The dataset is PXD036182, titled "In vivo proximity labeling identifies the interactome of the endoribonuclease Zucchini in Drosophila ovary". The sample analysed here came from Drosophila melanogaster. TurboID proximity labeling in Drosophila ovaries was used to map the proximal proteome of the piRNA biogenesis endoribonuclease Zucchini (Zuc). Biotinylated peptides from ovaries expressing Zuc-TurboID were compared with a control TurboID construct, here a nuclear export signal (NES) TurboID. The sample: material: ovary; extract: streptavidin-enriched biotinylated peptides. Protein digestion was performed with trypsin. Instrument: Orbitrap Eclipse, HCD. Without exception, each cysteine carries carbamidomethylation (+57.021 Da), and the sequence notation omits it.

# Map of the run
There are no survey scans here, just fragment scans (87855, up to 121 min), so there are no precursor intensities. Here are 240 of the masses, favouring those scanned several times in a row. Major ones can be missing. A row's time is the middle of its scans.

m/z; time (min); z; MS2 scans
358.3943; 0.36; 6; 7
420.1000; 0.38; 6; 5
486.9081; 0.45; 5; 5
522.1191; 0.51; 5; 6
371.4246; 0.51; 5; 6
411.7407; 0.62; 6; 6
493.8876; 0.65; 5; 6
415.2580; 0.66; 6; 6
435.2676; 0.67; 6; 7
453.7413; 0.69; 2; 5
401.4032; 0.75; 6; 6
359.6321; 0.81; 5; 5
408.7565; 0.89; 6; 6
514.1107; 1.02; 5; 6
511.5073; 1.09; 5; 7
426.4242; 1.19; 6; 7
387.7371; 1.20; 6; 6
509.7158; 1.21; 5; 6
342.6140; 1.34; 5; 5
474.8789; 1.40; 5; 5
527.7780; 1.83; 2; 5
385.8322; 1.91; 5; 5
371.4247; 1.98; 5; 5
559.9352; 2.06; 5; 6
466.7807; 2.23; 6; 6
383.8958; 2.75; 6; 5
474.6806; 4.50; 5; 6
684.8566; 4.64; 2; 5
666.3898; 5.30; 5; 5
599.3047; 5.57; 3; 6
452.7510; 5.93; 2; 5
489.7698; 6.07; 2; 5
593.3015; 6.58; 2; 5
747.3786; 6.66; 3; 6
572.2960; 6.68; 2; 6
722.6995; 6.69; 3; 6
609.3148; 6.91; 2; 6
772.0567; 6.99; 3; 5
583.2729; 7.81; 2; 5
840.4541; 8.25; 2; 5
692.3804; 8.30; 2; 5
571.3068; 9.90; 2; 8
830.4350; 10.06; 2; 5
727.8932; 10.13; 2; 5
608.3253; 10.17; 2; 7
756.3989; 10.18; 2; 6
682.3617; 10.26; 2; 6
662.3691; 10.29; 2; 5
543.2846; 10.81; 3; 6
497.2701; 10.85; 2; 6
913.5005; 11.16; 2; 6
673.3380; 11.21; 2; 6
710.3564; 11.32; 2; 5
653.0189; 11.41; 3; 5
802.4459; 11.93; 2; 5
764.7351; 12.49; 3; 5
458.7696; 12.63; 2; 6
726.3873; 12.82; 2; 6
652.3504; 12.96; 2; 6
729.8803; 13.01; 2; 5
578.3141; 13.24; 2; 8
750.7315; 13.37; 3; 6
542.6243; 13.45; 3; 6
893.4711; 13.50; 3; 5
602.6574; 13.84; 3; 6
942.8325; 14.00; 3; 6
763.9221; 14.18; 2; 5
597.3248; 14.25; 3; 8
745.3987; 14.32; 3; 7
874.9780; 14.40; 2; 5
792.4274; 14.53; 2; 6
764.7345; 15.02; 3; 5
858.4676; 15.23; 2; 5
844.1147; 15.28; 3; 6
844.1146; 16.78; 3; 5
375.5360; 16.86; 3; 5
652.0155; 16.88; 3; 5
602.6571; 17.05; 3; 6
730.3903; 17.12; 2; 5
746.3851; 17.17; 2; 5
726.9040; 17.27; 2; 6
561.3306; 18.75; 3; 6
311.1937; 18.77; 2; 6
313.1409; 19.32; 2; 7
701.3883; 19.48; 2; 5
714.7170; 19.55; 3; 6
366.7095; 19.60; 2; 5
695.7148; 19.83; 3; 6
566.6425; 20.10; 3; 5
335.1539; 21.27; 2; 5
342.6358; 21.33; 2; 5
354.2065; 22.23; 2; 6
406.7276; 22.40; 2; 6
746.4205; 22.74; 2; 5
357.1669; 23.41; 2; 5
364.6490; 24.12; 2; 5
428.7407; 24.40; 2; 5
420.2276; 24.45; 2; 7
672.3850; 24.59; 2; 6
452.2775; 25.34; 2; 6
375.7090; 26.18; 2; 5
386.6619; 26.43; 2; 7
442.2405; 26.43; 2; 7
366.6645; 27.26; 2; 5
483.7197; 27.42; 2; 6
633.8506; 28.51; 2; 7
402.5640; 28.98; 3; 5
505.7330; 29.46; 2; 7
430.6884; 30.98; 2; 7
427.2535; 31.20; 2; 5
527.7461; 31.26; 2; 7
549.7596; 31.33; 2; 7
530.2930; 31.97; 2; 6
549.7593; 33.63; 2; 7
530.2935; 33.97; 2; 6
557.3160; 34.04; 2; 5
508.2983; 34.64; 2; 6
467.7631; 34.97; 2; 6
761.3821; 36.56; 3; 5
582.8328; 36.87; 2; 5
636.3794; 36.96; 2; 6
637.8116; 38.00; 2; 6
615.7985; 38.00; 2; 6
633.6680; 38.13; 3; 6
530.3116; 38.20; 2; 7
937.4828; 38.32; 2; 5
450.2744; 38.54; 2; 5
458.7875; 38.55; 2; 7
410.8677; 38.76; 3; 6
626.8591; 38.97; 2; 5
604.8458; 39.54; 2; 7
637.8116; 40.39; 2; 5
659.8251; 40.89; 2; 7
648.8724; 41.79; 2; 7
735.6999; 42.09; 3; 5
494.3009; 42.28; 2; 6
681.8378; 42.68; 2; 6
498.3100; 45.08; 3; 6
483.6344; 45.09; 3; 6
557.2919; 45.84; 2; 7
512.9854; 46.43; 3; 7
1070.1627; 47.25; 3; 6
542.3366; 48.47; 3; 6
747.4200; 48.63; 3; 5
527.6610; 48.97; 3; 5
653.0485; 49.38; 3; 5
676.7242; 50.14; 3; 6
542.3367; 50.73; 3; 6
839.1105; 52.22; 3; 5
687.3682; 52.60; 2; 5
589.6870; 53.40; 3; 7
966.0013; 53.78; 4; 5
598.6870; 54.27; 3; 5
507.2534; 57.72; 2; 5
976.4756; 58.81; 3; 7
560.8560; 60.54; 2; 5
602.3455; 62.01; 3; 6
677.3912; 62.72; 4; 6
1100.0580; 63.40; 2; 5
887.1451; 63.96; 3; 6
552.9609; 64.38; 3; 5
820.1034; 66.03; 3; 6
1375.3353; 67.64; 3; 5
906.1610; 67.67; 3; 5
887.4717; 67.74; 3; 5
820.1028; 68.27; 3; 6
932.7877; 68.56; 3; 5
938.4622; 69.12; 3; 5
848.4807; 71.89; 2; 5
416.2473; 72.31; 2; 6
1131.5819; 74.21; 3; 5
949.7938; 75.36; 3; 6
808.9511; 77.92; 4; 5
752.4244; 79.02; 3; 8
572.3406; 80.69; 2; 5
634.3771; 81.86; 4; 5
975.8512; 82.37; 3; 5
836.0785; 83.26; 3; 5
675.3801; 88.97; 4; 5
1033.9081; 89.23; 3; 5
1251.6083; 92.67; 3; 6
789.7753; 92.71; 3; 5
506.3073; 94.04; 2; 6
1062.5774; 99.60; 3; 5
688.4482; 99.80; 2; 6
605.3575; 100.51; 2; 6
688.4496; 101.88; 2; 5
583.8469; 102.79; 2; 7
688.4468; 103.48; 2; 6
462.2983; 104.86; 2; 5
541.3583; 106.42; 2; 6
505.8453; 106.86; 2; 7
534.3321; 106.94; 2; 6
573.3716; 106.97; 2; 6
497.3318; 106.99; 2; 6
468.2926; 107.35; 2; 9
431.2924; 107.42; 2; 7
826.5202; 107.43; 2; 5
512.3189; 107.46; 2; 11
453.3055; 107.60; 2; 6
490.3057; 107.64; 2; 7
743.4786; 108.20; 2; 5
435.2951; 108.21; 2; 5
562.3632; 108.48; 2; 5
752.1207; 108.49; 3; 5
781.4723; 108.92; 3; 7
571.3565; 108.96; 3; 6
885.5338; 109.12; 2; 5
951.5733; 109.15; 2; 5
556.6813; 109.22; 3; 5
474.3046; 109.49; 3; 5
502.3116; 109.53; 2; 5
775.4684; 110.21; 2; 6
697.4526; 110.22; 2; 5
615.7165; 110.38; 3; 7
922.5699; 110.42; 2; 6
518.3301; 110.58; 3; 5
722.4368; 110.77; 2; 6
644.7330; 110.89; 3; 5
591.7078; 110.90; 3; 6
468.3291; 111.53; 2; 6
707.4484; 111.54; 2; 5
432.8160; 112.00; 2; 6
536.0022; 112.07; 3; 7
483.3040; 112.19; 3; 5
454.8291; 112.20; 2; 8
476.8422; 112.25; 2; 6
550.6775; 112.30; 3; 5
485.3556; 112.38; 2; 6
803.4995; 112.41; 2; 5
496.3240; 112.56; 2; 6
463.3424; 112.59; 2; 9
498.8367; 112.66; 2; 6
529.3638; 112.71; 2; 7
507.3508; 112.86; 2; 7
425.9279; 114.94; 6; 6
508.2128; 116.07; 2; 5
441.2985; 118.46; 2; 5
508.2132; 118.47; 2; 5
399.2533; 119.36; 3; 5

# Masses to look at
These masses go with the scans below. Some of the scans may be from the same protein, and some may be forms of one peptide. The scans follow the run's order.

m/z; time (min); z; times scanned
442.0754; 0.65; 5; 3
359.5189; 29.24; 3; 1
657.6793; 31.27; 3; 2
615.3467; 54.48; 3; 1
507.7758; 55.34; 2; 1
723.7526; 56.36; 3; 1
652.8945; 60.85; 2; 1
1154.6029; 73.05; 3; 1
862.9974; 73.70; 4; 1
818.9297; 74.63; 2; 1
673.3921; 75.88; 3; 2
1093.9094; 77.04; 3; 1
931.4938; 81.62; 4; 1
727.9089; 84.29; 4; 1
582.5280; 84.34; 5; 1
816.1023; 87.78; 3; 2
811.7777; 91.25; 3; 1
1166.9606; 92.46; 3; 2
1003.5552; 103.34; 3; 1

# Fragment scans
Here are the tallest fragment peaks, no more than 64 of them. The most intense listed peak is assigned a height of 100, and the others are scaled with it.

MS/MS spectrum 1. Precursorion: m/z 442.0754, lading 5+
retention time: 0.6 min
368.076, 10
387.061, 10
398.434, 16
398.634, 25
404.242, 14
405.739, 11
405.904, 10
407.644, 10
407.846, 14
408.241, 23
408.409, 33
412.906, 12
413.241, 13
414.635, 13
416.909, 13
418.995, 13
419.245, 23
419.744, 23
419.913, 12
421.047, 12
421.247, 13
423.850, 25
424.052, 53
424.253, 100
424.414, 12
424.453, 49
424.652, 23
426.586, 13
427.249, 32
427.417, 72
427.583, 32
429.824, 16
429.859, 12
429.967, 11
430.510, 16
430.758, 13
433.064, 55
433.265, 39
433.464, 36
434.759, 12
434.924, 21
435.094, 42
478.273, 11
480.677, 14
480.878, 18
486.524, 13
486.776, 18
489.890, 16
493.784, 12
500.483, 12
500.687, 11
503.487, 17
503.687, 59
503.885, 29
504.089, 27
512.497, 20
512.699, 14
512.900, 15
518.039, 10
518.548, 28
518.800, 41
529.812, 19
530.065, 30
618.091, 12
Interpretation: no confident match

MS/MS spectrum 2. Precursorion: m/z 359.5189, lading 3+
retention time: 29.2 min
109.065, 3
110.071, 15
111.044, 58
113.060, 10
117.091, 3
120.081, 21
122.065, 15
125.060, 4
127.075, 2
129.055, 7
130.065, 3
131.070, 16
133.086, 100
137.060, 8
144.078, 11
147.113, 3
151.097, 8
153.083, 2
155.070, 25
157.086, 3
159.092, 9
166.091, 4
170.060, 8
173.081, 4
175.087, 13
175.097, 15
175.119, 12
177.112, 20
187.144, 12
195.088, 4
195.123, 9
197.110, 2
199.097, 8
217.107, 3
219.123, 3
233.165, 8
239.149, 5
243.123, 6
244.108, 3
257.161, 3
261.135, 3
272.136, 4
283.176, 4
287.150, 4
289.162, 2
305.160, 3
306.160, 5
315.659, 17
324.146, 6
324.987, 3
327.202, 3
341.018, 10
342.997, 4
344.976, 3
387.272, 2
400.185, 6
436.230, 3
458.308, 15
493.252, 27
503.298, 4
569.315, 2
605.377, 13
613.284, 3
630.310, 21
Interpretation: IFWHGFNR - very high
From: carboxylesterase (alpha-Est5, A0A0B4K6V8)
Ions assigned: 493.252 is y4, 630.310 is y5, 120.081 is immonium F, 315.659 is y5++, 110.071 is immonium H, 175.119 is y1, 159.092 is immonium W, 233.165 is a2, 400.185 is y6-NH3++, 272.136 is y2-NH3, 436.230 is y3, 613.284 is y5-NH3, 289.162 is y2

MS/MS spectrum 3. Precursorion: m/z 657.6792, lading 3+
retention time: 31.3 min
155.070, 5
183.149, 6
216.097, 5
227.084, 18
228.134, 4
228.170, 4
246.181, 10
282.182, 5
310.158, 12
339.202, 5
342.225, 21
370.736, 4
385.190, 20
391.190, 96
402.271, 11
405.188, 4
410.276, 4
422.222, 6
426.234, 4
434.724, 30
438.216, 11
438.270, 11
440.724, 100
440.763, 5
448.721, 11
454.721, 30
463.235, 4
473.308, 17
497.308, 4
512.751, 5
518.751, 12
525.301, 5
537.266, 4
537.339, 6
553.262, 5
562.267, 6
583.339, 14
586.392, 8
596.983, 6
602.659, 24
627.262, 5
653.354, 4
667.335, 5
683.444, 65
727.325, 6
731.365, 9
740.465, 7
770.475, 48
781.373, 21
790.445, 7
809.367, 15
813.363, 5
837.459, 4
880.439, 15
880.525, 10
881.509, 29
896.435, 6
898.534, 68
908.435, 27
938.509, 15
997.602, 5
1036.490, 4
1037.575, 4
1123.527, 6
Interpretation: no reliable match

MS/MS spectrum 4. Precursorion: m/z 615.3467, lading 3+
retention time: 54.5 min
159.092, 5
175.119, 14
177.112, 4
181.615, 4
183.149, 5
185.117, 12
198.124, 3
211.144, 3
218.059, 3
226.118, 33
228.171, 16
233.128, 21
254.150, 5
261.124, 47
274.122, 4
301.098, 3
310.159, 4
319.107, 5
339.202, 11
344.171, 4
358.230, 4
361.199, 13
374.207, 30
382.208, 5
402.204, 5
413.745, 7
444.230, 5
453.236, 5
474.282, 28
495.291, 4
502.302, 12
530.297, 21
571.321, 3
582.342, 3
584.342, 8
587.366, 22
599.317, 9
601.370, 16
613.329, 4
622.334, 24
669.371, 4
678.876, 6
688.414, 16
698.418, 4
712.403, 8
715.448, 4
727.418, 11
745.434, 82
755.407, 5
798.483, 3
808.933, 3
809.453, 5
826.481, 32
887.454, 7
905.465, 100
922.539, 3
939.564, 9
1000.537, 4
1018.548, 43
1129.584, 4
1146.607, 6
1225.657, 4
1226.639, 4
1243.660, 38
Interpretation: VKPYLPQICGTILWR - very high
From: Splicing factor 3B subunit 1 (Sf3b1, Q9VPR5)
Ions assigned: 905.465 is y7, 745.434 is y6, 261.124 is int PY, 1018.548 is y8, 1243.660 is y10, 226.118 is int PQ, 826.481 is b7, 374.207 is int PYL, 474.282 is y3, 622.334 is y10++, 587.366 is y4, 233.128 is int PY-CO, 688.414 is y5, 601.370 is b5, 228.171 is b2, 175.119 is y1, 361.199 is y2, 502.302 is int KPYL, 339.202 is int LPQ, 727.418 is y6-H2O, 939.564 is b8, 599.317 is int PYLPQ, 712.403 is int PYLPQI, 584.342 is b5-NH3, 887.454 is y7-H2O, 413.745 is b7++, 678.876 is y11++, 1146.607 is y9, 159.092 is immonium W, 453.236 is y7++, 444.230 is y7-H2O++, 809.453 is b7-NH3, 319.107 is int CGT, 1000.537 is y8-H2O, 344.171 is y2-NH3, 1129.584 is y9-NH3, 1226.639 is y10-NH3, 613.329 is y10-H2O++, 698.418 is b6, 274.122 is int IC, 1225.657 is y10-H2O, 218.059 is int CG, 798.483 is a7, 198.124 is int PQ-CO, 211.144 is b2-NH3, 922.539 is b8-NH3, 808.933 is y13++, 301.098 is int CGT-H2O

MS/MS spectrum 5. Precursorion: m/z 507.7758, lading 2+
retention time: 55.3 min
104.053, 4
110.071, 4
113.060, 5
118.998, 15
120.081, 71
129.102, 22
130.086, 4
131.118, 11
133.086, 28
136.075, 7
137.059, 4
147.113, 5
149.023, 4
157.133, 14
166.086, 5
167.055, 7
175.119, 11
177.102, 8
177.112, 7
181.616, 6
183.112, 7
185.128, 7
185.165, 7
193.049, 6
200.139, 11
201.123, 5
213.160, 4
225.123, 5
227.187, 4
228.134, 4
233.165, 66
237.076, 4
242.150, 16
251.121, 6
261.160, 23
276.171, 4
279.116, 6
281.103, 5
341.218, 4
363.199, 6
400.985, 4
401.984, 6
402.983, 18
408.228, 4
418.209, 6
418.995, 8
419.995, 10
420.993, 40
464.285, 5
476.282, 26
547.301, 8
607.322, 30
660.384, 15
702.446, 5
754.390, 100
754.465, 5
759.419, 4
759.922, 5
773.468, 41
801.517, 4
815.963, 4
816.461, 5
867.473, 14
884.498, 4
Interpretation: FLFMLSTR - very high
From: Chromatin-remodeling complex ATPase chain Iswi (Iswi, Q24368)
Ions assigned: 754.390 is y6, 120.081 is immonium F, 233.165 is a2, 607.322 is y5, 476.282 is y4, 261.160 is b2, 867.473 is y7, 175.119 is y1, 183.112 is int LS-H2O, 279.116 is int FM, 251.121 is int FM-CO, 363.199 is y3, 201.123 is int LS, 408.228 is b3, 104.053 is immonium M

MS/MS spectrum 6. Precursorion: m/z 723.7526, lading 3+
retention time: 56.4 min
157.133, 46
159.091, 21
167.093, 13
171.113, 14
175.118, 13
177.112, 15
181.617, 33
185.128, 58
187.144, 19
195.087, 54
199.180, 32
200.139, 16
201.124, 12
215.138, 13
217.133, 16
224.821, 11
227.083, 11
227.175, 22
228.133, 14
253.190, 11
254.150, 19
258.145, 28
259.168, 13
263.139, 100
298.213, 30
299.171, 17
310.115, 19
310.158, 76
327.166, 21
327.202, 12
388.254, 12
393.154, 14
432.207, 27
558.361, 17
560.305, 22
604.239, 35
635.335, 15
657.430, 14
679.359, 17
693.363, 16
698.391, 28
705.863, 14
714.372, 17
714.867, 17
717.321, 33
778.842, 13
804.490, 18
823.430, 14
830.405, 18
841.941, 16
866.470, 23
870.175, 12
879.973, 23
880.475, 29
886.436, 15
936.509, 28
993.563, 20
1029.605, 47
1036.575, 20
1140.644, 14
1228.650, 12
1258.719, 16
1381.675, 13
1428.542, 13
Interpretation: ALLILSYHTQPQFVAVQLK - very high
From: CLIP-associating protein (chb, Q9NBD7)
Ions assigned: 185.128 is b2, 1029.605 is y9, 157.133 is a2, 298.213 is b3, 880.475 is y15++ M+1, 698.391 is y12++, 936.509 is y16++, 879.973 is y15++, 327.166 is int TQP, 804.490 is y7, 299.171 is int AVQ, 558.361 is y5, 1258.719 is y11, 657.430 is y6, 823.430 is y14++, 1140.644 is b10, 388.254 is y3

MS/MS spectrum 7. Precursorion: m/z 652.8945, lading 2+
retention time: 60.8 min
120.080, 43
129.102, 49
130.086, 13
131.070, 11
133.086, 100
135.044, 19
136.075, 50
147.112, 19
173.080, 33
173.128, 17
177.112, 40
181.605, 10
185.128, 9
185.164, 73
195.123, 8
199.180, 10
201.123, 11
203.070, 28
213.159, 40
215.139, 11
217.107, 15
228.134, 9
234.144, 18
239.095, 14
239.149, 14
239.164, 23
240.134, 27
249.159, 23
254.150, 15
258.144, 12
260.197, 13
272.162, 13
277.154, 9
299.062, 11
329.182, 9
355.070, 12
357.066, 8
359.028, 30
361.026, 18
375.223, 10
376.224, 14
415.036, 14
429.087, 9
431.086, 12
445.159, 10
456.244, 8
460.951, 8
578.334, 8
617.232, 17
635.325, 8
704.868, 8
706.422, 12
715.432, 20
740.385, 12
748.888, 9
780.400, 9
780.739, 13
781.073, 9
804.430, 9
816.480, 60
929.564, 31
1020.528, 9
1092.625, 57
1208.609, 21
Interpretation: LVYLTLNLDIK - very high
From: rRNA biogenesis protein RRP5 (Rrp5, Q9VC94)
Ions assigned: 185.164 is a2, 816.480 is y7, 1092.625 is y9, 136.075 is immonium Y, 129.102 is y1-H2O, 213.159 is b2, 929.564 is y8, 715.432 is y6, 147.112 is y1, 376.224 is b3, 130.086 is y1-NH3, 260.197 is y2, 375.223 is y3, 329.182 is int TLN, 456.244 is int LNLD

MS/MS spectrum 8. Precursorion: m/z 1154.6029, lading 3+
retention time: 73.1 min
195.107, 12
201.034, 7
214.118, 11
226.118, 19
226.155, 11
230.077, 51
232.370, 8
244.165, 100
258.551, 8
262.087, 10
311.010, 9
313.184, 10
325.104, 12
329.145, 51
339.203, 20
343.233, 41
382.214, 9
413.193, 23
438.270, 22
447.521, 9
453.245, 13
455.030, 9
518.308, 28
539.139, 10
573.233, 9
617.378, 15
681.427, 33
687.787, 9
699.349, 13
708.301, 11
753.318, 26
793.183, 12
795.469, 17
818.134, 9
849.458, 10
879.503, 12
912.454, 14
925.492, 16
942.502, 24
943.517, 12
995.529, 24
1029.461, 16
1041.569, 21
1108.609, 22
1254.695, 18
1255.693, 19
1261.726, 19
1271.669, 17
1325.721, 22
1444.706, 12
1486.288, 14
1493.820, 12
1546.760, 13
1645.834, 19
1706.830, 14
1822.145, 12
Interpretation: DNVFNYYIPLHGLVSYGALAVNVM(ox)NPQIVPK - very high
From: GEO09659p1 (Dmel\CG13220, Q6NP72)
Ions assigned: 244.165 is y2, 230.077 is b2, 329.145 is b3, 343.233 is y3, 681.427 is y6, 518.308 is int PLHGL, 753.318 is b6, 942.502 is y8, 1325.721 is y12, 438.270 is int PQIV, 1041.569 is y9, 339.203 is int PQI, 1261.726 is y12-CH4SO, 1255.693 is y11 M+1, 1645.834 is b14, 226.118 is int PQ, 1254.695 is y11, 795.469 is y7, 1029.461 is b8, 617.378 is int PLHGLV, 453.245 is int NPQI, 1546.760 is b13, 226.155 is y2-H2O, 214.118 is int NV, 262.087 is int M(ox)N, 313.184 is int VNV, 573.233 is b5-NH3

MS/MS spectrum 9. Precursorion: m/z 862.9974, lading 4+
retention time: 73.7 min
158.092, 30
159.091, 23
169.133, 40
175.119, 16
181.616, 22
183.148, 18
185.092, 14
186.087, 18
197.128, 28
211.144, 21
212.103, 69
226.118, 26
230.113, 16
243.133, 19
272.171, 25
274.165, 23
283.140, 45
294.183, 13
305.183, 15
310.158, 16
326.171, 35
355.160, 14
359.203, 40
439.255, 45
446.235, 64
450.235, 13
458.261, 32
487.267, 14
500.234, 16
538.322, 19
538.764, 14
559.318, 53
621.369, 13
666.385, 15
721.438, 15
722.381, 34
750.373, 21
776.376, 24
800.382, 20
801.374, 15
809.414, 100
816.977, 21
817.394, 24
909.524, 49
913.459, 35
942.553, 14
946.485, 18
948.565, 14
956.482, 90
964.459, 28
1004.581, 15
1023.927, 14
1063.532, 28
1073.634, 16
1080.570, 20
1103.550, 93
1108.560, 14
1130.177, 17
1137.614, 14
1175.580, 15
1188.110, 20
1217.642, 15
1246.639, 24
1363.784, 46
Interpretation: NAPVELVPEQLLWVKVLSKEVETKTLTVSAK - high
From: rRNA biogenesis protein RRP5 (Rrp5, Q9VC94)
Ions assigned: 909.524 is y24+++, 1363.784 is y24++, 283.140 is b3, 158.092 is a2, 159.091 is immonium W, 186.087 is b2, 1130.177 is y20++, 1073.634 is y19++, 305.183 is y3, 948.565 is y9, 942.553 is y25+++

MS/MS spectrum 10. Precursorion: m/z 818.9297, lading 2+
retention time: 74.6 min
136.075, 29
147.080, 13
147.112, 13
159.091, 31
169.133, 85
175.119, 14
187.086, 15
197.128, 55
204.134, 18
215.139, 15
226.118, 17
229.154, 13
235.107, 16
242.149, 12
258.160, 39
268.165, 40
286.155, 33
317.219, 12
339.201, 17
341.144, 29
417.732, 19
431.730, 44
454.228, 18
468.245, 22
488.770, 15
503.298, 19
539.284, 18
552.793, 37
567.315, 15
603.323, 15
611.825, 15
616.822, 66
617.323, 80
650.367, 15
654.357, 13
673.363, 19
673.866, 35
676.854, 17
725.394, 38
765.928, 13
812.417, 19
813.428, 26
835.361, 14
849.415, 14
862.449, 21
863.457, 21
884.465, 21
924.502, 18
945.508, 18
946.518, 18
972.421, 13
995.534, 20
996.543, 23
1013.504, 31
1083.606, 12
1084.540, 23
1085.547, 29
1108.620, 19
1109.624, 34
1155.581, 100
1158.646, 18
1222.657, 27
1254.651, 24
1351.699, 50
Interpretation: VWPVAAEAYFWLGK - very high
From: rRNA biogenesis protein RRP5 (Rrp5, Q9VC94)
Ions assigned: 1155.581 is y10, 1351.699 is y12, 268.165 is int PVA, 258.160 is a2, 286.155 is b2, 159.091 is immonium W, 1013.504 is y8, 136.075 is immonium Y, 1085.547 is y9 M+1, 813.428 is y6, 1254.651 is y11, 1084.540 is y9, 884.465 is y7, 503.298 is y4, 204.134 is y2, 539.284 is int PVAAEA, 339.201 is int PVAA, 650.367 is y5, 147.112 is y1, 242.149 is int VAA, 317.219 is y3
Looks chimeric with: ARPSIEAHLEQILAITIEASYK (3+, m/z 818.45): 468.245 is y4, 654.357 is b6, 725.394 is b7, 862.449 is b8, 924.502 is y8, 995.534 is y9, 1108.620 is y10

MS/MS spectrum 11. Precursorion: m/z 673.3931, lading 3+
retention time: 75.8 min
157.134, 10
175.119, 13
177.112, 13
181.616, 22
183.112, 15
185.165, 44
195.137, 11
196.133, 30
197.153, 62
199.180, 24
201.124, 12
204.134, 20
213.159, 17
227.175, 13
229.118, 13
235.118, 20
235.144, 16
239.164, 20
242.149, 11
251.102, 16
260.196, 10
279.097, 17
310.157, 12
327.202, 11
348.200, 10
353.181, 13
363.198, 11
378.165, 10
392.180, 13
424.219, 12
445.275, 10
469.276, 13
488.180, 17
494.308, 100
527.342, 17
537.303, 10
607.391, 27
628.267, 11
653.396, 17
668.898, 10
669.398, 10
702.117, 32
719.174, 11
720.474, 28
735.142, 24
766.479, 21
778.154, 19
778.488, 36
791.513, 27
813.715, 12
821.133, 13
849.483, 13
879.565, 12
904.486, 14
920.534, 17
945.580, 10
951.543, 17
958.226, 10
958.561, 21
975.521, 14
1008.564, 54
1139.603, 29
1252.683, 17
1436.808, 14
Interpretation: IVQQIAILMGCAILPHLK - very high
From: Splicing factor 3B subunit 1 (Sf3b1, Q9VPR5)
Ions assigned: 494.308 is y4, 1008.564 is y9, 185.165 is a2, 1139.603 is y10, 720.474 is y6, 791.513 is y7, 607.391 is y5, 766.479 is b7, 213.159 is b2, 951.543 is y8, 1252.683 is y11, 653.396 is b6, 1436.808 is y13, 469.276 is b4, 879.565 is b8, 348.200 is int LPH, 260.196 is y2

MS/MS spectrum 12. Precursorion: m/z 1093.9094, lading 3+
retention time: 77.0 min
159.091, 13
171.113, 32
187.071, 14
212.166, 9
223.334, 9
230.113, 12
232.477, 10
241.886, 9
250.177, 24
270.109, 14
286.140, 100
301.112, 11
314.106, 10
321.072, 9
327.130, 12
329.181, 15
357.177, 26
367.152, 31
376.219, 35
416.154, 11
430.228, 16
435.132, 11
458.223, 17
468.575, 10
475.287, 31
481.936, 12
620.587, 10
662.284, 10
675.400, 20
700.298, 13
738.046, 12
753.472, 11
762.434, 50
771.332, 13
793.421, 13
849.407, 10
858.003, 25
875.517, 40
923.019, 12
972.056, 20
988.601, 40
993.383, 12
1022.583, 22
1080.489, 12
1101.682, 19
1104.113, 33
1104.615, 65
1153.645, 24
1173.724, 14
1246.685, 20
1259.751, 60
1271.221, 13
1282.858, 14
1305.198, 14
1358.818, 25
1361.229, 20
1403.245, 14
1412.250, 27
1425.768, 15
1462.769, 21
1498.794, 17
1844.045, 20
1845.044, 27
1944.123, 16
Interpretation: GIDATTNDWVYTVEGNGKVSALLLSSLVGTAK - very high
From: rRNA biogenesis protein RRP5 (Rrp5, Q9VC94)
Ions assigned: 286.140 is b3, 1104.615 is y22++ M+1, 1259.751 is y13, 762.434 is y8, 988.601 is y10, 875.517 is y9, 376.219 is y4, 1104.113 is y22++, 171.113 is b2, 475.287 is y5, 1845.044 is y19 M+1, 357.177 is b4, 1358.818 is y14, 858.003 is y18++, 1153.645 is y23++, 1022.583 is y21++, 1246.685 is y24++, 972.056 is y20++, 1361.229 is y26++, 675.400 is y7, 1844.045 is y19, 1101.682 is y11, 458.223 is b5, 430.228 is a5, 329.181 is a4, 187.071 is int DA, 159.091 is immonium W, 230.113 is int GTA, 416.154 is int NDW, 301.112 is int EGN

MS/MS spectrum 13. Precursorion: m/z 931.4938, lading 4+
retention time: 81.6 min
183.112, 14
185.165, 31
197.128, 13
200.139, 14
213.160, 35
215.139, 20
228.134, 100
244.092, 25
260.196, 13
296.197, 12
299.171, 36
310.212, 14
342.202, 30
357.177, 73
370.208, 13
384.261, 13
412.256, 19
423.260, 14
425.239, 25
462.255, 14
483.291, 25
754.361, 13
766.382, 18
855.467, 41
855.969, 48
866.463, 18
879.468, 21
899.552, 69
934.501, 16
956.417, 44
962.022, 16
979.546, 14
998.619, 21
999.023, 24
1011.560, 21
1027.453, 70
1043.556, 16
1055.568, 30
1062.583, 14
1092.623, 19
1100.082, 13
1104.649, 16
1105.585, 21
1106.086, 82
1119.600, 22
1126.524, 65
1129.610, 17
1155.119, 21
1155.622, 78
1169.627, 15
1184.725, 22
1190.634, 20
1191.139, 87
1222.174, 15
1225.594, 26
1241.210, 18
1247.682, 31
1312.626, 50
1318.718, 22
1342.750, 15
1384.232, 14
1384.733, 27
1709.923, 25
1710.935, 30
Interpretation: INELTTANVSLVSIKSKLEQELSVVASDYEEVSK - high
From: Paramyosin, long form (Prm, P35415)
Ions assigned: 228.134 is b2, 357.177 is b3, 1027.453 is y9, 1126.524 is y10, 1312.626 is y12, 956.417 is y8, 1384.733 is y25++ M+1, 1225.594 is y11, 200.139 is a2, 462.255 is y4, 1384.232 is y25++, 754.361 is y6

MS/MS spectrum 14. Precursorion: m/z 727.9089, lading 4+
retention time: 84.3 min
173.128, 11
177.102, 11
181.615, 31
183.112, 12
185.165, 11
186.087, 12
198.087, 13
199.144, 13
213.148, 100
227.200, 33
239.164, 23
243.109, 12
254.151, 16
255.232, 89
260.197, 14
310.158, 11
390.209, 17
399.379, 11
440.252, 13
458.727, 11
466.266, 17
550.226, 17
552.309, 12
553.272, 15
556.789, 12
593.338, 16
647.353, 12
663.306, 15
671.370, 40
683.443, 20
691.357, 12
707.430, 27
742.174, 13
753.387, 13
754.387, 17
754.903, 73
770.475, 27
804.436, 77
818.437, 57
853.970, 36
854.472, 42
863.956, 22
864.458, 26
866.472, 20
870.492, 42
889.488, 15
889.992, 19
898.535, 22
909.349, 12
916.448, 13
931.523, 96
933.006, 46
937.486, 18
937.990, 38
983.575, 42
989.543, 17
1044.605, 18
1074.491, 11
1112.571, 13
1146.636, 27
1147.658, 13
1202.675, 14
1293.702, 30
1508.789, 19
Interpretation: KDLTNVFLISAVVGSAFYIYGRPHLK - very high
From: GEO09659p1 (Dmel\CG13220, Q6NP72)
Ions assigned: 931.523 is b8, 804.436 is y14++, 754.903 is y13++, 818.437 is b7, 933.006 is y17++, 854.472 is y15++ M+1, 983.575 is y8, 870.492 is y7, 671.370 is b6, 853.970 is y15++, 1293.702 is y10, 1146.636 is y9, 707.430 is y6, 889.992 is y16++ M+1, 1508.789 is y13, 1044.605 is b9, 989.543 is y18++, 466.266 is b8++, 889.488 is y16++, 1202.675 is b11, 260.197 is y2, 440.252 is b4-H2O, 199.144 is int VV, 647.353 is y10++

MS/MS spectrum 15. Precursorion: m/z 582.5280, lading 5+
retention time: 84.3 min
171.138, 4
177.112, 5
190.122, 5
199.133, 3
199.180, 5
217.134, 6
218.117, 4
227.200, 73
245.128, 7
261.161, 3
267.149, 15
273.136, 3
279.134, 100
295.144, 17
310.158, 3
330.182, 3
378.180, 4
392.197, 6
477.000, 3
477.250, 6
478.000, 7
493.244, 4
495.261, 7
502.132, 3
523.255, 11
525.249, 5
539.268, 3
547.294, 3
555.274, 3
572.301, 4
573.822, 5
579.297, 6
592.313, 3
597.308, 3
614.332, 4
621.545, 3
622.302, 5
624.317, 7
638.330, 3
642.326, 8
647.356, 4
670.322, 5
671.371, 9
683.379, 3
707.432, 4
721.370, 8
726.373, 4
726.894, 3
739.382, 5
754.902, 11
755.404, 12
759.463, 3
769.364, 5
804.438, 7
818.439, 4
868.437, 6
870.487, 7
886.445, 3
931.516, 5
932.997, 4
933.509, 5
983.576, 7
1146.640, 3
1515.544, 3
The same neutral mass as scan 14, at another charge and at about the same time. The peaks in common include that scan's y6, y7, y8, y9, y10++, y13++, y14++ and y17++.
Interpretation: KDLTNVFLISAVVGSAFYIYGRPHLK - very high
From: GEO09659p1 (Dmel\CG13220, Q6NP72)
Ions assigned: 755.404 is y13++ M+1, 754.902 is y13++, 671.371 is b6, 983.576 is y8, 804.438 is y14++, 870.487 is y7, 573.822 is y9++, 931.516 is b8, 572.301 is b5, 818.439 is b7, 647.356 is y10++, 707.432 is y6, 932.997 is y17++, 1146.640 is y9, 555.274 is b5-NH3, 199.133 is y3++

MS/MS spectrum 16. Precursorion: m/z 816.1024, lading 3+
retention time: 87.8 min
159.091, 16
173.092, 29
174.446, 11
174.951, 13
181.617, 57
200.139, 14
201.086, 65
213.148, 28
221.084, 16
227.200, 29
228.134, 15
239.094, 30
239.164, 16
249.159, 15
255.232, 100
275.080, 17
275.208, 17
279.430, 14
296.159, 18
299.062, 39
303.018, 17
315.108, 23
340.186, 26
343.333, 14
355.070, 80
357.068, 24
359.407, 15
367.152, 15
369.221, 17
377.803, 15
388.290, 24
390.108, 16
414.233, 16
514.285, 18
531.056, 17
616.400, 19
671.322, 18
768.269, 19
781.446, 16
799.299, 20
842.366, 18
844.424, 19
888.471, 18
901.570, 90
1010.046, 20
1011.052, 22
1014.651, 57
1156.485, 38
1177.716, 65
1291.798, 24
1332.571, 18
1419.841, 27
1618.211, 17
Interpretation: EALNCNDPLEIYISVVDILKK - very high
From: rRNA biogenesis protein RRP5 (Rrp5, Q9VC94)
Ions assigned: 901.570 is y8, 201.086 is b2, 1177.716 is y10, 1014.651 is y9, 1156.485 is b10, 173.092 is a2, 1419.841 is y12, 340.186 is int PLE, 388.290 is y3, 1010.046 is y17++, 799.299 is b7-H2O, 616.400 is y5, 296.159 is b3-H2O, 275.208 is y2, 390.108 is int CND

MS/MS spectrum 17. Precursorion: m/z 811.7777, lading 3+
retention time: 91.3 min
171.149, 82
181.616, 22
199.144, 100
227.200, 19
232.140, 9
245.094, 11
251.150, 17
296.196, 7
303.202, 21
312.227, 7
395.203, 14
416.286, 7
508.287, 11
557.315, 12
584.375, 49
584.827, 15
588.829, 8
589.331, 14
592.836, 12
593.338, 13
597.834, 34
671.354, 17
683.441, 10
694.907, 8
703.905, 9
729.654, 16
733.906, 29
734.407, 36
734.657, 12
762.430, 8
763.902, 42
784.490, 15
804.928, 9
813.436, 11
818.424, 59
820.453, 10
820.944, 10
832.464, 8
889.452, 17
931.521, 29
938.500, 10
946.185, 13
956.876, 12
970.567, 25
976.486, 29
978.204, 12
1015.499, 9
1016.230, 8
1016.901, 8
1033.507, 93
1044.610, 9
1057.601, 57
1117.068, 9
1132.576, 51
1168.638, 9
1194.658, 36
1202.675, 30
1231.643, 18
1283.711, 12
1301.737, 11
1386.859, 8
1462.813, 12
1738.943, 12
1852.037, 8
Relative to scan 15, the neutral mass is about 475.29 Da lighter. Shared peaks include scan 15's b8. Shifted by that mass: scan 15's y6 to 232.140 (y2 here), y7 to 395.203 (y3 here), y8 to 508.287 (y4 here), y9 to 671.354 (y5 here).
Interpretation: KDLTNVFLISAVVGSAFYIYGR - very high
From: GEO09659p1 (Dmel\CG13220, Q6NP72)
Ions assigned: 1033.507 is y9, 1132.576 is y10, 1202.675 is b11, 931.521 is b8, 976.486 is y8, 1231.643 is y11, 671.354 is y5, 889.452 is y7, 395.203 is y3, 593.338 is b11-H2O++ M+1, 592.836 is b11-H2O++, 557.315 is b10-H2O++, 508.287 is y4, 1301.737 is b12, 1015.499 is y9-H2O, 232.140 is y2, 1044.610 is b9

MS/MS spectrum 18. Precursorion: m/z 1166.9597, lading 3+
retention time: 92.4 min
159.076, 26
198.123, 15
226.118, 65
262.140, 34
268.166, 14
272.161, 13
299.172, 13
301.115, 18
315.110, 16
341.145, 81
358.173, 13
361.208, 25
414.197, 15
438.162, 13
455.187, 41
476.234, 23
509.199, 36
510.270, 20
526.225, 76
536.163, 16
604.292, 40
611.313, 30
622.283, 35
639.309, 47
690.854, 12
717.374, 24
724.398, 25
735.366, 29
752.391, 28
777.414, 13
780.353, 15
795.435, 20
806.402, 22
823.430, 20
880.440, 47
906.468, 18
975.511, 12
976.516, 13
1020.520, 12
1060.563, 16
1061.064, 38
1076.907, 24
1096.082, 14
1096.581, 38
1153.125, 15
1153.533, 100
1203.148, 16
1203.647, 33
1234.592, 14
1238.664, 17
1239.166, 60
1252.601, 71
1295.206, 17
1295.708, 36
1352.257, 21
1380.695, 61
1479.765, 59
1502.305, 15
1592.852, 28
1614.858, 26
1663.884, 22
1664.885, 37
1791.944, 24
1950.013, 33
Interpretation: SALPQDNALLATLAGLGTGAAIVKVGTDYIQDVDK - very high
From: GEO09659p1 (Dmel\CG13220, Q6NP72)
Ions assigned: 1153.533 is y10, 341.145 is int PQD, 526.225 is int PQDNA, 1252.601 is y11, 226.118 is int PQ, 1380.695 is y12, 1479.765 is y13, 639.309 is int PQDNAL, 880.440 is y7, 455.187 is int PQDN, 604.292 is y5, 1061.064 is y21++ M+1, 1664.885 is y15 M+1, 1295.708 is y26++ M+1, 262.140 is y2, 1203.647 is y24++ M+1, 1950.013 is y19, 1592.852 is y14, 159.076 is b2, 361.208 is y3, 717.374 is y6, 1791.944 is y17, 476.234 is y4, 1663.884 is y15, 301.115 is int DNA, 1238.664 is y25++, 1295.206 is y26++, 1203.148 is y24++, 1060.563 is y21++, 780.353 is b8-NH3, 414.197 is int DNAL, 198.123 is int PQ-CO, 1096.082 is y22++, 1234.592 is y11-H2O, 272.161 is b3, 299.172 is int NAL, 690.854 is y12++, 975.511 is y19++

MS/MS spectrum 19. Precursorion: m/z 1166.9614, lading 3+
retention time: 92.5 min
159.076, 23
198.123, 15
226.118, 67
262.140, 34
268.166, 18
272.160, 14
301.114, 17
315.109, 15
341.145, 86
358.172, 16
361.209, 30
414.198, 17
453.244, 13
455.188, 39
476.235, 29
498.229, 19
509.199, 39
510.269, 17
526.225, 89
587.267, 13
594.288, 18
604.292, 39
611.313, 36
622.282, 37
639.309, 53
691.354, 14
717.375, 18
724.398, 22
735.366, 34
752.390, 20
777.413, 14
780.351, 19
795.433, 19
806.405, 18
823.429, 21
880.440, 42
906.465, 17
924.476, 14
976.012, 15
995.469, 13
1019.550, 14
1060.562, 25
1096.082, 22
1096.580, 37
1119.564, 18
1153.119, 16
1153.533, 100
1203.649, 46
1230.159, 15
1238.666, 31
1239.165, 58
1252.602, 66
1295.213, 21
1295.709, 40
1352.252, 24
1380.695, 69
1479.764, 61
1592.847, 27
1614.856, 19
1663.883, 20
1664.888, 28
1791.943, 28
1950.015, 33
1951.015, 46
Same precursor as scan 18 and at about the same time. The peaks in common include scan 18's y14, y15, y17, y19, y21++, y22++, y25++ and y26++.
Interpretation: SALPQDNALLATLAGLGTGAAIVKVGTDYIQDVDK - very high
From: GEO09659p1 (Dmel\CG13220, Q6NP72)
Ions assigned: 1153.533 is y10, 526.225 is int PQDNA, 341.145 is int PQD, 1380.695 is y12, 226.118 is int PQ, 1252.602 is y11, 1479.764 is y13, 1239.165 is y25++ M+1, 639.309 is int PQDNAL, 1951.015 is y19 M+1, 880.440 is y7, 1295.709 is y26++ M+1, 455.188 is int PQDN, 604.292 is y5, 1096.580 is y22++ M+1, 262.140 is y2, 1950.015 is y19, 1238.666 is y25++, 361.209 is y3, 476.235 is y4, 1791.943 is y17, 1664.888 is y15 M+1, 1592.847 is y14, 1060.562 is y21++, 159.076 is b2, 1096.082 is y22++, 1295.213 is y26++, 1663.883 is y15, 780.351 is b8-NH3, 717.375 is y6, 594.288 is b6-H2O, 414.198 is int DNAL, 301.114 is int DNA, 1230.159 is y25-NH3++, 198.123 is int PQ-CO, 272.160 is b3, 587.267 is y5-NH3, 995.469 is y8

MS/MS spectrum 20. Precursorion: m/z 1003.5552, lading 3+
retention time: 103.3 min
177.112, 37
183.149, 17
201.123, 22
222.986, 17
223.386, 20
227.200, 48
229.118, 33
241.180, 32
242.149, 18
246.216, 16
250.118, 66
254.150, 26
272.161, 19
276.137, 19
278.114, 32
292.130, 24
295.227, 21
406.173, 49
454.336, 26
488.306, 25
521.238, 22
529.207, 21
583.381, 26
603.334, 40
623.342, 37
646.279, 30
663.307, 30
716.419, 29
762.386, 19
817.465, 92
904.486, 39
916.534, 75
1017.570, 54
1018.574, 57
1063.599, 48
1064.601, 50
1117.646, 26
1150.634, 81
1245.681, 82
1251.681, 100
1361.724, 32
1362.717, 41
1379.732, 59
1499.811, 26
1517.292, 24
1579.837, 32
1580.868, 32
Interpretation: NYQSAVKLLVELASLQTSFVTLDEVIK - very high
From: V-type proton ATPase subunit D 1 (Vha36-1, Q9V7D2)
Ions assigned: 1251.681 is y11, 817.465 is y7, 1245.681 is b11, 1150.634 is y10, 916.534 is y8, 250.118 is a2, 1379.732 is y12, 1018.574 is b9 M+1, 1017.570 is b9, 1064.601 is y9 M+1, 406.173 is b3, 1063.599 is y9, 1362.717 is y12-NH3, 603.334 is y5, 904.486 is b8, 623.342 is b11++, 229.118 is int VE, 278.114 is b2, 1361.724 is y12-H2O, 663.307 is b6, 646.279 is b6-NH3, 716.419 is y6, 1499.811 is b14-NH3, 454.336 is int VKLL, 254.150 is int LAS-H2O, 488.306 is y4, 292.130 is int YQ, 201.123 is int SL, 272.161 is int LAS, 242.149 is int LQ

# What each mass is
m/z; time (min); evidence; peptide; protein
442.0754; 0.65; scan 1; unlabelled; -
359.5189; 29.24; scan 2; IFWHGFNR; alpha-Est5
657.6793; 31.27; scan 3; unlabelled; -
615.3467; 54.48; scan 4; VKPYLPQICGTILWR; Sf3b1
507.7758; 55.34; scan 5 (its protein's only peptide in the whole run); FLFMLSTR; Iswi (rests on one peptide)
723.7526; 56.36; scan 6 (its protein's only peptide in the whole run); ALLILSYHTQPQFVAVQLK; chb (rests on one peptide)
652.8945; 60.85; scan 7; LVYLTLNLDIK; Rrp5
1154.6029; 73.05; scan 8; DNVFNYYIPLHGLVSYGALAVNVM(ox)NPQIVPK; GEO09659p1 (Q6NP72)
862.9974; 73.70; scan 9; NAPVELVPEQLLWVKVLSKEVETKTLTVSAK; Rrp5
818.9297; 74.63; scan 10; VWPVAAEAYFWLGK; Rrp5
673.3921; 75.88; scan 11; IVQQIAILMGCAILPHLK; Sf3b1
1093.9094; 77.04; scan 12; GIDATTNDWVYTVEGNGKVSALLLSSLVGTAK; Rrp5
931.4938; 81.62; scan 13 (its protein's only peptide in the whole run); INELTTANVSLVSIKSKLEQELSVVASDYEEVSK; Prm (rests on one peptide)
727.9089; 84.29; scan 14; KDLTNVFLISAVVGSAFYIYGRPHLK; GEO09659p1 (Q6NP72)
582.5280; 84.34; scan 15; KDLTNVFLISAVVGSAFYIYGRPHLK; GEO09659p1 (Q6NP72)
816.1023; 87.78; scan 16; EALNCNDPLEIYISVVDILKK; Rrp5
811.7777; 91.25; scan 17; KDLTNVFLISAVVGSAFYIYGR; GEO09659p1 (Q6NP72)
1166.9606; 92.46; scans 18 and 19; SALPQDNALLATLAGLGTGAAIVKVGTDYIQDVDK; GEO09659p1 (Q6NP72)
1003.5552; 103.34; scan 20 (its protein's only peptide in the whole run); NYQSAVKLLVELASLQTSFVTLDEVIK; Vha36-1 (rests on one peptide)

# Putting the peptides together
- Scans 4 and 11: 2 peptides of Splicing factor 3B subunit 1 (Sf3b1, Q9VPR5). These scans cover residues 703-720 and 961-975 of its 1340 residues.
- Scans 7, 9, 10, 12 and 16: 5 peptides of rRNA biogenesis protein RRP5 (Rrp5, Q9VC94). These scans cover residues 323-333, 741-771, 823-854, 1243-1263 and 1287-1300 of its 1430 residues.
- Scans 8, 14, 15, 17, 18 and 19: 4 peptides of GEO09659p1 (Dmel\CG13220, Q6NP72). These scans cover residues 24-54, 59-84 and 115-149 of its 153 residues.